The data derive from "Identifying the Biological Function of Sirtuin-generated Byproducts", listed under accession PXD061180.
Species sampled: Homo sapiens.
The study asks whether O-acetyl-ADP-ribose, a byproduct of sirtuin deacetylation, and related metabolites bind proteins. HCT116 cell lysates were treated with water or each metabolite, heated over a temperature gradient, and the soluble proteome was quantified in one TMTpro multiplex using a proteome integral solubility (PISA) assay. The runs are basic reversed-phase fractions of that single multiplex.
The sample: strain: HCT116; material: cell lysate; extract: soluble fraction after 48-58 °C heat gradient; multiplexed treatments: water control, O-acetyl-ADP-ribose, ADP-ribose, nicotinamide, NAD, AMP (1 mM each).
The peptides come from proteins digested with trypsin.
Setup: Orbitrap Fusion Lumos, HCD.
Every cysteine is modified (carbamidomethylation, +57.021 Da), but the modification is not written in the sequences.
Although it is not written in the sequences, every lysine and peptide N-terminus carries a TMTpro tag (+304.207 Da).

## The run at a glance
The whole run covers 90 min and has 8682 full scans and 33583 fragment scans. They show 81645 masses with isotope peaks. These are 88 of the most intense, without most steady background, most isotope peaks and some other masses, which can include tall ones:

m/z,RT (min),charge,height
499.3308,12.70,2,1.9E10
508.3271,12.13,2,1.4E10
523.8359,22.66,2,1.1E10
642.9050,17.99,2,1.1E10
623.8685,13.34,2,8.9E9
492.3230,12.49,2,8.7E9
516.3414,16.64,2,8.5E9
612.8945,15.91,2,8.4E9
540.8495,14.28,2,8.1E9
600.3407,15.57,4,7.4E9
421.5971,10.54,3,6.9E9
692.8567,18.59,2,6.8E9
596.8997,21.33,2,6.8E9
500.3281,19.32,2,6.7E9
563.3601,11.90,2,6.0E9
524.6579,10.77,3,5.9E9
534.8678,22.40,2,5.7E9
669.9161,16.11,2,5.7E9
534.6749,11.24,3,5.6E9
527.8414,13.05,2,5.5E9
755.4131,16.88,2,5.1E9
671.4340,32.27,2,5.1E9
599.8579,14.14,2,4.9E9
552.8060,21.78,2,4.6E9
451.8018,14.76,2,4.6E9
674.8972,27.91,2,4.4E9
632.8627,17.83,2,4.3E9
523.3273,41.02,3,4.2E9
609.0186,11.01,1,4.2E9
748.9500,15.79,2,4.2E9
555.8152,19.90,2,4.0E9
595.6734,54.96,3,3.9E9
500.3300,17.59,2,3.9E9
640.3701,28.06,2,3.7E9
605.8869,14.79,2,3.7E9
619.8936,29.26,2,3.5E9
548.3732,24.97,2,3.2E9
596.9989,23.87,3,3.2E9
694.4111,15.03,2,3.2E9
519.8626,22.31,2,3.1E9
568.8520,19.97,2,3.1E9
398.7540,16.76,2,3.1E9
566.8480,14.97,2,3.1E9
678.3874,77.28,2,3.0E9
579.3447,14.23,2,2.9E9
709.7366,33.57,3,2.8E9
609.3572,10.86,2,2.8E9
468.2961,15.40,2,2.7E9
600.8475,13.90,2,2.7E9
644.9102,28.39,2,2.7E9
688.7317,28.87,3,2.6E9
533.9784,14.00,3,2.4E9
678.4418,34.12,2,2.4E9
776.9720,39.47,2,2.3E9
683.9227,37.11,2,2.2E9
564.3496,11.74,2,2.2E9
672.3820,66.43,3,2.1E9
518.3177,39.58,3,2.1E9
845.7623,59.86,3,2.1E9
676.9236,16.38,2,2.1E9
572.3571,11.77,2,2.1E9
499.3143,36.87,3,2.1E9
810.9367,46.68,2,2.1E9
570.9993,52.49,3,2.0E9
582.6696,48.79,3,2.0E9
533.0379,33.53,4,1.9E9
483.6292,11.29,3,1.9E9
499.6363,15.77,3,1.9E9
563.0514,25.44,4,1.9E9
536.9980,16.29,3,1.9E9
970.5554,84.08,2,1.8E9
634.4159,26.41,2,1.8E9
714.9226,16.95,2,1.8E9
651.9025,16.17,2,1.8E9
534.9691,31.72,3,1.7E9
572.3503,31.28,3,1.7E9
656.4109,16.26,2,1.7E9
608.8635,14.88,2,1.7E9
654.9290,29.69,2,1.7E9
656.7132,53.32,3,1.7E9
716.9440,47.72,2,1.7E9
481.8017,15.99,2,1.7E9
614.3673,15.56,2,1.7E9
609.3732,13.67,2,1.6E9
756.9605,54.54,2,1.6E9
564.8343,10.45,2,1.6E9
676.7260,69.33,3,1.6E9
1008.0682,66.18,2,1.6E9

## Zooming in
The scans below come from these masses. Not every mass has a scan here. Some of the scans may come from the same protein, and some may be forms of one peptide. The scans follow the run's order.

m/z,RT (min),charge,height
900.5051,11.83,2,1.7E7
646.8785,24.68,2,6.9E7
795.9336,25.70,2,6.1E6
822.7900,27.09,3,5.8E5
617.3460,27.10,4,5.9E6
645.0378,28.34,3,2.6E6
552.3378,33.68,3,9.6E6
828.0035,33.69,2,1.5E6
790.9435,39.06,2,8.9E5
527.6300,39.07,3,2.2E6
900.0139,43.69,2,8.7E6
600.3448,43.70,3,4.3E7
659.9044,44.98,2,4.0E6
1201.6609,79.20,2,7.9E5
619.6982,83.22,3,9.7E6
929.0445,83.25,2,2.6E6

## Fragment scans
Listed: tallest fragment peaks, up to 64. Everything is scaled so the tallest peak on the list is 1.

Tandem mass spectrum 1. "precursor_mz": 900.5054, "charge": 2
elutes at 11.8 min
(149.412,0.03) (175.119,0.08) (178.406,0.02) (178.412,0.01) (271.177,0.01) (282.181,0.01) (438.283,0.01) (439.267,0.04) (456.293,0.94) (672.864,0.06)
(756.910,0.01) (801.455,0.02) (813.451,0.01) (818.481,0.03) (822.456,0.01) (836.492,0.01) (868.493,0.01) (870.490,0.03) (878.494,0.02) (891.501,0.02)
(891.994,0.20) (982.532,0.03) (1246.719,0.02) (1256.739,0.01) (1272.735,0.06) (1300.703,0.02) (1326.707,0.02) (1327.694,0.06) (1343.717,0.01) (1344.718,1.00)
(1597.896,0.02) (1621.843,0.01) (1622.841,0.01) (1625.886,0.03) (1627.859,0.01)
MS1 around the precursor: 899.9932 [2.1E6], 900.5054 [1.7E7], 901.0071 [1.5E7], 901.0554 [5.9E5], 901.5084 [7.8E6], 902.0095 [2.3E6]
Best hit: AATNRPNSIDPALR, probability 0.90
From: Transitional endoplasmic reticulum ATPase (VCP, P55072)
Fragment assignments: y(1) (175.119) | y(4) (456.293) | y(9) (982.532) | b(5) (818.481) | b(10) (1344.718) | b(10)^2 (672.864) | b(12)^2 (756.910) | b(13) (1625.886) | b(13)^2 (813.451) | y(2)-NH3 (271.177) | y(4)-H2O (438.283) | y(4)-NH3 (439.267) | b(5)-NH3 (801.455) | b(10)-H2O (1326.707) | b(10)-NH3 (1327.694) | a(13) (1597.896) | parent-H2O^2 (891.501) | parent-NH3^2 (891.994) | internal PAL (282.181)

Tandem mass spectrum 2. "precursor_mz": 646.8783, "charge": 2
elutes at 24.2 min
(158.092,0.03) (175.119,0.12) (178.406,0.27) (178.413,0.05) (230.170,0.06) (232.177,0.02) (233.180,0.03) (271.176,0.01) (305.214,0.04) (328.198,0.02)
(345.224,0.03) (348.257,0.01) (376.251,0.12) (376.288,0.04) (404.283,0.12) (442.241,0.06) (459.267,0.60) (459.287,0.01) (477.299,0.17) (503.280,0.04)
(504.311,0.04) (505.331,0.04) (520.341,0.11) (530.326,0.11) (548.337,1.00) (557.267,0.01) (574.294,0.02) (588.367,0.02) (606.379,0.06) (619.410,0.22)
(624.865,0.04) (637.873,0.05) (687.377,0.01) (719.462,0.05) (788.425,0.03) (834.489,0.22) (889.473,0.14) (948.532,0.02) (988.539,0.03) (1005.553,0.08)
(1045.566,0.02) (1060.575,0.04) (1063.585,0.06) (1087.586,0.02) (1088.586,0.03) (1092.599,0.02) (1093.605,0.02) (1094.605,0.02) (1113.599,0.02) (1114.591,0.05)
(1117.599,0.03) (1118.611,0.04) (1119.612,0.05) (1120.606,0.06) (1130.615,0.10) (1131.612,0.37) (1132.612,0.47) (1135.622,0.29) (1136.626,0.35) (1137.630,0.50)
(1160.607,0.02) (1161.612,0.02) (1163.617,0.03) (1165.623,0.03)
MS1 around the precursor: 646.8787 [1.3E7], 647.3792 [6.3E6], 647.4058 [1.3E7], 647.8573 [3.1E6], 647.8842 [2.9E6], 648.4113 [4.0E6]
Best hit: VTTLDNGLR, probability 0.99
From: Mitochondrial-processing peptidase subunit alpha (PMPCA, Q10713)
Fragment assignments: y(1) (175.119) | y(3) (345.224) | y(4) (459.267) | y(5) (574.294) | y(6) (687.377) | y(7) (788.425) | y(8) (889.473) | b(1) (404.283) | b(2) (505.331) | b(3) (606.379) | b(4) (719.462) | b(5) (834.489) | b(6) (948.532) | b(7) (1005.553) | y(1)-NH3 (158.092) | y(2)-NH3 (271.176) | y(3)-NH3 (328.198) | y(4)-NH3 (442.241) | y(5)-NH3 (557.267) | b(3)-H2O (588.367) | a(1) (376.288) | parent-H2O^2 (637.873) | tag ion (305.214)

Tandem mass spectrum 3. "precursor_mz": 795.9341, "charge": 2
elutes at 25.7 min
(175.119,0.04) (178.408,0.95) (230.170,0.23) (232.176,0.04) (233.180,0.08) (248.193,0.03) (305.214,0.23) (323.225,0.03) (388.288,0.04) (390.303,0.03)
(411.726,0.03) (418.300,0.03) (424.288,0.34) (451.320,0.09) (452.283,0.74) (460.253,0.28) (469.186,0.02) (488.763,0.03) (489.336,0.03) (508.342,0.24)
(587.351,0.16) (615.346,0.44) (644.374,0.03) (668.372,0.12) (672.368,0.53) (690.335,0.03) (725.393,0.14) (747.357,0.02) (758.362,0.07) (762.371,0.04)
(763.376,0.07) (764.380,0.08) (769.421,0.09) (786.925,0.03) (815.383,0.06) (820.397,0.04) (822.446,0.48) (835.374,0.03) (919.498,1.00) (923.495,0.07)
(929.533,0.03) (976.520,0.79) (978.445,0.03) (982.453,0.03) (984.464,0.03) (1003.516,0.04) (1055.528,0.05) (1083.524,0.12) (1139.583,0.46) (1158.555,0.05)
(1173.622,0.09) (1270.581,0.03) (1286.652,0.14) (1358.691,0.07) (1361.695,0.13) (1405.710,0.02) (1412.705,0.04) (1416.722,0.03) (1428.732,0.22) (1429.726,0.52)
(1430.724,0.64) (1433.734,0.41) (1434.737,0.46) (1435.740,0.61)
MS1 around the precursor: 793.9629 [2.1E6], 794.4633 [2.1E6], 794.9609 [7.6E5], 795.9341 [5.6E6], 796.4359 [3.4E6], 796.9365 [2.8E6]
Best hit: FYGPPGCGK, probability 0.99
From: Transitional endoplasmic reticulum ATPase (VCP, P55072)
Fragment assignments: y(1) (451.320) | y(2) (508.342) | y(3) (668.372) | y(4) (725.393) | y(5) (822.446) | y(5)^2 (411.726) | y(6) (919.498) | y(6)^2 (460.253) | y(7) (976.520) | y(7)^2 (488.763) | y(8) (1139.583) | b(1) (452.283) | b(2) (615.346) | b(3) (672.368) | b(4) (769.421) | b(6) (923.495) | b(7) (1083.524) | a(1) (424.288) | a(2) (587.351) | a(3) (644.374) | a(7) (1055.528) | parent-H2O^2 (786.925) | internal PPGCG (469.186) | tag ion (305.214)

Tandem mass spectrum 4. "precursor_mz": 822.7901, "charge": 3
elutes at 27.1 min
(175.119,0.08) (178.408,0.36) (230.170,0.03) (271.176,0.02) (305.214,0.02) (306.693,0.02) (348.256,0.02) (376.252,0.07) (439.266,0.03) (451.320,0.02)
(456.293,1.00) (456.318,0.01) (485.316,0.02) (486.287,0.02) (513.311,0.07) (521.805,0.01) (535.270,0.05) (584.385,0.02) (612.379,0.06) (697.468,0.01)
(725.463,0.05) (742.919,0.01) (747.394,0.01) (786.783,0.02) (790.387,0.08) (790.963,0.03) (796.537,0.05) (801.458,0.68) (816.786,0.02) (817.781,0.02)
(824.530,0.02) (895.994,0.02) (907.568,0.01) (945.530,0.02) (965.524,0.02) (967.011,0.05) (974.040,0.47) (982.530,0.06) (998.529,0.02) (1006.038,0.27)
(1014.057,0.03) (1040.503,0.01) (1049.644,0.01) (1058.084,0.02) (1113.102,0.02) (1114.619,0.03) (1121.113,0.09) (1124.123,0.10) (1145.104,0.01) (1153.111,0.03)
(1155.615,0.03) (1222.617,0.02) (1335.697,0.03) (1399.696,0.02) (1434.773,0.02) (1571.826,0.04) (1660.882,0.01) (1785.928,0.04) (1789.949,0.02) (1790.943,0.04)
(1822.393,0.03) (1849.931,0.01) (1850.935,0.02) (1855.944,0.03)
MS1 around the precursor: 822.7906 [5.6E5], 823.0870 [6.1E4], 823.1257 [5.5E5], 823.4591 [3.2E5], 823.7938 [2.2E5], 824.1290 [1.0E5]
Against scan 1, this peptide measures about 666.35 Da heavier. Recurring here: that scan's y(1), y(4) and y(9). Moved by the same mass, divided by the ion's charge: scan 1's b(10)^2 to 1006.038 (b(16)^2 here).
Best hit: AHVIVM[Oxidation]AATNRPNSIDPALR, probability 0.99
From: Transitional endoplasmic reticulum ATPase (VCP, P55072)
Fragment assignments: y(1) (175.119) | y(4) (456.293) | y(9) (982.530) | b(1) (376.252) | b(2) (513.311) | b(3) (612.379) | b(3)^2 (306.693) | b(4) (725.463) | b(5) (824.530) | b(6)^2 (486.287) | b(7)^2 (521.805) | b(11)^2 (742.919) | b(16)^2 (1006.038) | y(2)-NH3 (271.176) | y(4)-NH3 (439.266) | b(6)-CH4SO (907.568) | b(8)-CH4SO (1049.644) | a(1) (348.256) | a(2) (485.316) | a(3) (584.385) | a(4) (697.468) | a(5) (796.537) | parent-CH4SO^3 (801.458) | parent-H2O^3 (816.786) | tag ion (305.214)

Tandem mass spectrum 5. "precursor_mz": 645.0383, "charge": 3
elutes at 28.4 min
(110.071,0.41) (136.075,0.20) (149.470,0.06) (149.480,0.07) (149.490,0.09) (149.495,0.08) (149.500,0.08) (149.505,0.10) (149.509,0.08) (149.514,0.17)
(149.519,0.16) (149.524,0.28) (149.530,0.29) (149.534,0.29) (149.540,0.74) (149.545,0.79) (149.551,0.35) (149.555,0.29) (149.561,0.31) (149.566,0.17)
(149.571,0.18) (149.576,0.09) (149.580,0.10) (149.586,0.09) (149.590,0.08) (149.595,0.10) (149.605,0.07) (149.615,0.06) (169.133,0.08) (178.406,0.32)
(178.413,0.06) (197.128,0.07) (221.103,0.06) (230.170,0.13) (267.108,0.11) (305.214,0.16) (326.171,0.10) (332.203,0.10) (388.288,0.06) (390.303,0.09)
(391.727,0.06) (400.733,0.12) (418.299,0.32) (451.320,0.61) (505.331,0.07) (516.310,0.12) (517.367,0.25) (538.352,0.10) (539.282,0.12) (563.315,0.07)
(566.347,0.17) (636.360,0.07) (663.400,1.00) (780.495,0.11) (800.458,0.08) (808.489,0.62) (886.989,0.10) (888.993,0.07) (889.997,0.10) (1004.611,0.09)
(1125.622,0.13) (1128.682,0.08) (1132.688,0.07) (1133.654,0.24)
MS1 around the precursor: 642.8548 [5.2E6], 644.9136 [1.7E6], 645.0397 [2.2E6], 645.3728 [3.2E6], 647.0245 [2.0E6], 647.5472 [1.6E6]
Best hit: LVQYPVEHPDK, probability 0.99
From: Transitional endoplasmic reticulum ATPase (VCP, P55072)
Fragment assignments: y(1) (451.320) | y(2) (566.347) | y(3) (663.400) | y(3)^2 (332.203) | y(4) (800.458) | y(4)^2 (400.733) | y(7) (1125.622) | y(7)^2 (563.315) | b(1) (418.299) | b(2) (517.367) | b(4) (808.489) | b(6) (1004.611) | b(7) (1133.654) | y(4)-H2O^2 (391.727) | a(1) (390.303) | a(4) (780.495) | internal PVE (326.171) | H immonium (110.071) | Y immonium (136.075) | tag ion (305.214)

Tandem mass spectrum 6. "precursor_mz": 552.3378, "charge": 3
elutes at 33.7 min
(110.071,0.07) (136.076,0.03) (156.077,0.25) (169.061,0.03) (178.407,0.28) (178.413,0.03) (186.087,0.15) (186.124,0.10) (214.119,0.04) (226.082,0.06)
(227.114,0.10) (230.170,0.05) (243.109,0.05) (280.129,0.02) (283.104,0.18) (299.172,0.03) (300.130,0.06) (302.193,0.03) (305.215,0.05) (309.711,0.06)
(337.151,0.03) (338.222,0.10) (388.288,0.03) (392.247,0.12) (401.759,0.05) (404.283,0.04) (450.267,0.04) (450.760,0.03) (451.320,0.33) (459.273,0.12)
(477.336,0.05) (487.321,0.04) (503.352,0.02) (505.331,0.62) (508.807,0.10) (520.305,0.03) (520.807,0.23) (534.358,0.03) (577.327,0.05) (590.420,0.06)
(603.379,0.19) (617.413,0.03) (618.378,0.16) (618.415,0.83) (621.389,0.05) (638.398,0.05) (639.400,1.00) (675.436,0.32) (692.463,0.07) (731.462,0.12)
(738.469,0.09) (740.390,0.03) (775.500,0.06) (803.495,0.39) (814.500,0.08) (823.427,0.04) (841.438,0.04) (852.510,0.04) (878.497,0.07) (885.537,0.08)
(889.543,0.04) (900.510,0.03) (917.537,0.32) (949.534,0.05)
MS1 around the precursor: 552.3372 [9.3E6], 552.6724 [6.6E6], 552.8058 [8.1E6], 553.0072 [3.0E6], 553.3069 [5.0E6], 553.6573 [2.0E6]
Best hit: SLLGQNVSTK, probability 0.99
From: Trafficking protein particle complex subunit 9 (TRAPPC9, Q96Q05)
Fragment assignments: y(1) (451.320) | y(3) (639.400) | y(4) (738.469) | y(5) (852.510) | b(1) (392.247) | b(2) (505.331) | b(3) (618.415) | b(4) (675.436) | b(5) (803.495) | b(6) (917.537) | y(2)-H2O (534.358) | y(3)-H2O (621.389) | b(2)-H2O (487.321) | b(6)-NH3 (900.510) | a(2) (477.336) | a(3) (590.420) | a(5) (775.500) | a(6) (889.543) | internal GQ (186.087) | internal NV-CO (186.124) | internal NV (214.119) | internal QN (243.109) | internal LGQ (299.172) | internal GQN (300.130) | tag ion (305.215)

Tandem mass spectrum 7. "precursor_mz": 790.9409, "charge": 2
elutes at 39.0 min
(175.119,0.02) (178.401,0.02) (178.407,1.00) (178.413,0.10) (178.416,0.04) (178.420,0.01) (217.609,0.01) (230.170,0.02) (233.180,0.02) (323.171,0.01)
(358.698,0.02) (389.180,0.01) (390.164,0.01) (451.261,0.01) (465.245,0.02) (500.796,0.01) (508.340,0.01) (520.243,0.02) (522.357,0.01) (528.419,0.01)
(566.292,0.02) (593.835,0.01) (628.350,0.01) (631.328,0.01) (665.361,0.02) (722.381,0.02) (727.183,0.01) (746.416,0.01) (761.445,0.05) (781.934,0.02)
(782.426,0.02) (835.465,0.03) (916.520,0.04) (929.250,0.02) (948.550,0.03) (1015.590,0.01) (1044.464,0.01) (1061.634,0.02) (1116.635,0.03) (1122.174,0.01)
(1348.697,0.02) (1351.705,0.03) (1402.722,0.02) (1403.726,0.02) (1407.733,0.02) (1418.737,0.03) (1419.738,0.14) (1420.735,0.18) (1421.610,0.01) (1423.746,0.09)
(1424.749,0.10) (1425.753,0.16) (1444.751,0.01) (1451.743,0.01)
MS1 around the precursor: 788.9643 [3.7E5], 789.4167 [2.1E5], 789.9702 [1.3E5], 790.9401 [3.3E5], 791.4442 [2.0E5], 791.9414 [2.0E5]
Best hit: CTVGILINSGSR, probability 0.90
From: Mitochondrial-processing peptidase subunit alpha (PMPCA, Q10713)
Fragment assignments: y(1) (175.119) | y(5) (520.243) | y(7) (746.416) | y(9) (916.520) | y(10) (1015.590) | y(11) (1116.635) | b(1) (465.245) | b(2) (566.292) | b(3) (665.361) | b(4) (722.381) | b(5) (835.465) | b(6) (948.550) | b(7) (1061.634) | y(4)-NH3 (389.180) | parent-H2O^2 (781.934) | parent-NH3^2 (782.426)

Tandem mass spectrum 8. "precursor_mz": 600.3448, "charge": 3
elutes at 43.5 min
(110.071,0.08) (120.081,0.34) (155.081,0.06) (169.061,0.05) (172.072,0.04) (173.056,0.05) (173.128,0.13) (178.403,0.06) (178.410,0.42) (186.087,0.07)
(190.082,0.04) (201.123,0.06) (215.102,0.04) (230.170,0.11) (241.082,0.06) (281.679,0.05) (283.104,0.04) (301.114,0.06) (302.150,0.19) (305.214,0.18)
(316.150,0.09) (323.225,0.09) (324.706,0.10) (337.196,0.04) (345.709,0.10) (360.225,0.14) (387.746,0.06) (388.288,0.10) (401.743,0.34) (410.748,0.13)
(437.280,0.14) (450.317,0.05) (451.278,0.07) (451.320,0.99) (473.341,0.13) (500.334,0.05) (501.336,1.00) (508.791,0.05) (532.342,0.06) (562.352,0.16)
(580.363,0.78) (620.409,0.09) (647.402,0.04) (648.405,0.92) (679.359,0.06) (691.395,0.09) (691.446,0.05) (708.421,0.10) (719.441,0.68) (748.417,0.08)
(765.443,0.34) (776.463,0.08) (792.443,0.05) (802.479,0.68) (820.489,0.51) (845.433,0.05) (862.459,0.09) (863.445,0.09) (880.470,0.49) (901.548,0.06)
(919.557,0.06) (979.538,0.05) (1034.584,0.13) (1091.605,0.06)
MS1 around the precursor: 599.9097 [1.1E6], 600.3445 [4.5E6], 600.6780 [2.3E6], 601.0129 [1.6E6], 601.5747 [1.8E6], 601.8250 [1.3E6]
Best hit: PVFATVDGQEK, probability 0.99
From: Mitochondrial-processing peptidase subunit alpha (PMPCA, Q10713)
Fragment assignments: y(1) (451.320) | y(2) (580.363) | y(3) (708.421) | y(4) (765.443) | y(5) (880.470) | y(6) (979.538) | b(2) (501.336) | b(3) (648.405) | b(4) (719.441) | b(5) (820.489) | b(6) (919.557) | b(7) (1034.584) | b(8) (1091.605) | y(2)-H2O (562.352) | y(2)-H2O^2 (281.679) | y(3)-NH3 (691.395) | y(3)-H2O^2 (345.709) | y(4)-NH3 (748.417) | y(5)-H2O (862.459) | y(5)-NH3 (863.445) | b(5)-H2O (802.479) | b(6)-H2O (901.548) | a(2) (473.341) | a(3) (620.409) | a(4) (691.446) | internal DG (173.056) | internal TV-CO (173.128) | internal GQ (186.087) | internal TV (201.123) | internal VD (215.102) | internal DGQ (301.114) | internal TVD (316.150) | F immonium (120.081) | tag ion (305.214)

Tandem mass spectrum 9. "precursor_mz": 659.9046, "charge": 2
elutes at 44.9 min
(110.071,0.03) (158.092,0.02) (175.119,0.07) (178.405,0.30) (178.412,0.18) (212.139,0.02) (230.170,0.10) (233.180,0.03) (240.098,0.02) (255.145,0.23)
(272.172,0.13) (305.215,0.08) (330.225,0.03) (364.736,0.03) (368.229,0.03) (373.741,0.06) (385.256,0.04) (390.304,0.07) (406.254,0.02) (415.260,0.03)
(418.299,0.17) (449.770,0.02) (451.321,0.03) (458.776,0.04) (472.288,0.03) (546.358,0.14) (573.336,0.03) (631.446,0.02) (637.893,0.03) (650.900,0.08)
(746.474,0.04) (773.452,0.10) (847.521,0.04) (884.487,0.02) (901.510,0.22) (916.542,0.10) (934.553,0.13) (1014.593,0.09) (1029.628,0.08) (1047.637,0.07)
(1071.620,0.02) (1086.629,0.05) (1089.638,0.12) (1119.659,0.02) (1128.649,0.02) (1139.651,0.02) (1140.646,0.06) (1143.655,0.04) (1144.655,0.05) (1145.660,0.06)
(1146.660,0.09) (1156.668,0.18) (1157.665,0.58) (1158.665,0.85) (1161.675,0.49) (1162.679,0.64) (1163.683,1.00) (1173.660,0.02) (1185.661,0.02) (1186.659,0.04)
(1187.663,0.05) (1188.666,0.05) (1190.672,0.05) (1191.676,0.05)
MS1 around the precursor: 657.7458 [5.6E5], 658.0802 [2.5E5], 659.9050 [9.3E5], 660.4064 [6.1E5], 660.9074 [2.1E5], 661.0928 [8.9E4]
Best hit: LQISTSLPR, probability 0.99
From: Trafficking protein particle complex subunit 9 (TRAPPC9, Q96Q05)
Fragment assignments: y(1) (175.119) | y(2) (272.172) | y(3) (385.256) | y(4) (472.288) | y(5) (573.336) | y(7) (773.452) | y(8) (901.510) | b(1) (418.299) | b(2) (546.358) | b(4) (746.474) | b(5) (847.521) | b(6) (934.553) | b(7) (1047.637) | y(1)-NH3 (158.092) | y(2)-NH3 (255.145) | y(3)-NH3 (368.229) | y(8)-NH3 (884.487) | b(6)-H2O (916.542) | b(7)-H2O (1029.628) | a(1) (390.304) | a(3) (631.446) | parent-H2O^2 (650.900) | tag ion (305.215)

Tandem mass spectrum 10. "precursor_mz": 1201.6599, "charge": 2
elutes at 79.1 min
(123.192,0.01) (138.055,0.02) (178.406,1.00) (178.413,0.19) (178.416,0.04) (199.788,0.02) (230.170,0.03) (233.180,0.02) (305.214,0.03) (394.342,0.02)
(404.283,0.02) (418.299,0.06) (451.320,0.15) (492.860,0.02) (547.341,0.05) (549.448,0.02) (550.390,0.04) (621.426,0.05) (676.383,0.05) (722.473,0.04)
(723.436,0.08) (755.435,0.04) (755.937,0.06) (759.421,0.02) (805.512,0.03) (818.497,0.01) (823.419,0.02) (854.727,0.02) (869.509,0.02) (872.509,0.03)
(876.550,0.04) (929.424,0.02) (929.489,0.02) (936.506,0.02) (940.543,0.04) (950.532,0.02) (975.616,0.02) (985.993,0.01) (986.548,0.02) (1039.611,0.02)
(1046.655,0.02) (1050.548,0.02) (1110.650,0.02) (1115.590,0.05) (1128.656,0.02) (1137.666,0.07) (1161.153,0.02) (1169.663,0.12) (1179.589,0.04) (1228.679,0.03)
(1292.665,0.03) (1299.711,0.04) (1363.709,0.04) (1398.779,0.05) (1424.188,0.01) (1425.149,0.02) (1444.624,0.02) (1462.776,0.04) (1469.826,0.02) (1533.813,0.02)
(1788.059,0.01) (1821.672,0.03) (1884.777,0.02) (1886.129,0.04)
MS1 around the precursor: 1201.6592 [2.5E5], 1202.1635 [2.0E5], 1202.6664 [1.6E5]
Best hit: LEEM[Oxidation]INELAVAM[Oxidation]TAVK, probability 0.99
From: Transmembrane emp24 domain-containing protein 2 (TMED2, Q15363)
Fragment assignments: y(1) (451.320) | y(2) (550.390) | y(3) (621.426) | y(4) (722.473) | y(5) (869.509) | y(6) (940.543) | y(7) (1039.611) | y(8) (1110.650) | b(1) (418.299) | b(2) (547.341) | b(3) (676.383) | b(4) (823.419) | b(5) (936.506) | b(6) (1050.548) | b(7) (1179.589) | b(8) (1292.665) | b(9) (1363.709) | b(10) (1462.776) | b(11) (1533.813) | y(5)-CH4SO (805.512) | y(6)-CH4SO (876.550) | y(7)-CH4SO (975.616) | y(8)-CH4SO (1046.655) | b(4)-CH4SO (759.421) | b(5)-CH4SO (872.509) | b(6)-CH4SO (986.548) | b(7)-CH4SO (1115.590) | b(8)-CH4SO (1228.679) | b(9)-CH4SO (1299.711) | b(10)-CH4SO (1398.779) | b(11)-CH4SO (1469.826) | parent-CH4SO^2 (1169.663) | tag ion (305.214)

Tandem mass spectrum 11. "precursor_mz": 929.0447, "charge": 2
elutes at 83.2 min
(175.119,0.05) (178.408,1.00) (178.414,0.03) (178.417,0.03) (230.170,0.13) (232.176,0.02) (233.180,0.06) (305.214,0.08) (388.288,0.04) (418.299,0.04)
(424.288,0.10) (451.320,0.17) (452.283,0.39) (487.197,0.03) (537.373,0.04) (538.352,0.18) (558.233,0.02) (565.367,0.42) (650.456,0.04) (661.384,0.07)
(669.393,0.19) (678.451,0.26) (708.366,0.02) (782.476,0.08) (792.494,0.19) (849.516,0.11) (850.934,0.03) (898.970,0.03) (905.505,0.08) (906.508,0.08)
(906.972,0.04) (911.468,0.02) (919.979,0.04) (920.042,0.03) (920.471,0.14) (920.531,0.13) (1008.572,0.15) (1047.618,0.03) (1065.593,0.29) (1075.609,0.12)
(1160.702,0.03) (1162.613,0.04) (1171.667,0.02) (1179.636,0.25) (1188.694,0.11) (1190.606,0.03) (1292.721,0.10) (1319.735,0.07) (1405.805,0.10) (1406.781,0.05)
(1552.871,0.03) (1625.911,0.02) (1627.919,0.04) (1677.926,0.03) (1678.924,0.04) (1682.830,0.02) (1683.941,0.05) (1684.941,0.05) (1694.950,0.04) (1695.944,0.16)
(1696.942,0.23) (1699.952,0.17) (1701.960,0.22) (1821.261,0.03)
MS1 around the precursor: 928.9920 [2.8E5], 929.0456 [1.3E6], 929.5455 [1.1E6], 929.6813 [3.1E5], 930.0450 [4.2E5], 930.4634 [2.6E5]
Best hit: FLINGPEIMSK, probability 0.99
From: Transitional endoplasmic reticulum ATPase (VCP, P55072)
Fragment assignments: y(1) (451.320) | y(2) (538.352) | y(3) (669.393) | y(4) (782.476) | y(6) (1008.572) | y(7) (1065.593) | y(8) (1179.636) | y(9) (1292.721) | y(10) (1405.805) | b(1) (452.283) | b(2) (565.367) | b(3) (678.451) | b(4) (792.494) | b(5) (849.516) | b(7) (1075.609) | b(8) (1188.694) | b(9) (1319.735) | y(8)-NH3 (1162.613) | b(8)-NH3 (1171.667) | a(1) (424.288) | a(2) (537.373) | a(3) (650.456) | a(7) (1047.618) | a(8) (1160.702) | parent-H2O^2 (920.042) | parent-NH3^2 (920.531) | tag ion (305.214)

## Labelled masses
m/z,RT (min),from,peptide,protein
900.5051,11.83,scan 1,AATNRPNSIDPALR,VCP
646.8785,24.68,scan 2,VTTLDNGLR,PMPCA
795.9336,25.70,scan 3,FYGPPGCGK,VCP
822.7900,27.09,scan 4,AHVIVM[Oxidation]AATNRPNSIDPALR,VCP
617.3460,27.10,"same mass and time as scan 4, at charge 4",AHVIVM[Oxidation]AATNRPNSIDPALR,VCP
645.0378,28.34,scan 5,LVQYPVEHPDK,VCP
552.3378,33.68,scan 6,SLLGQNVSTK,TRAPPC9
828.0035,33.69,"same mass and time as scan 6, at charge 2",SLLGQNVSTK,TRAPPC9
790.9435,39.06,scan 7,CTVGILINSGSR,PMPCA
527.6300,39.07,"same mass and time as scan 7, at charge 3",CTVGILINSGSR,PMPCA
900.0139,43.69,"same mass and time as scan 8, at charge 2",PVFATVDGQEK,PMPCA
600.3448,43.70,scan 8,PVFATVDGQEK,PMPCA
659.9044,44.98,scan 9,LQISTSLPR,TRAPPC9
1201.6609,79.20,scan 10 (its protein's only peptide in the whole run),LEEM[Oxidation]INELAVAM[Oxidation]TAVK,TMED2 (rests on one peptide)
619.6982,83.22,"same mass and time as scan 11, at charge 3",FLINGPEIMSK,VCP
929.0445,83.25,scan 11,FLINGPEIMSK,VCP

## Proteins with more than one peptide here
- Scans 1, 3, 4, 5 and 11: 5 peptides of Transitional endoplasmic reticulum ATPase (VCP, P55072). These scans cover residues 267-277, 339-358, 492-502 and 516-524 of its 806 residues.
- Scans 2, 7 and 8: 3 peptides of Mitochondrial-processing peptidase subunit alpha (PMPCA, Q10713). These scans cover residues 54-64, 69-77 and 88-99 of its 525 residues.
- Scans 6 and 9: 2 peptides of Trafficking protein particle complex subunit 9 (TRAPPC9, Q96Q05). These scans cover residues 559-568 and 697-705 of its 1148 residues.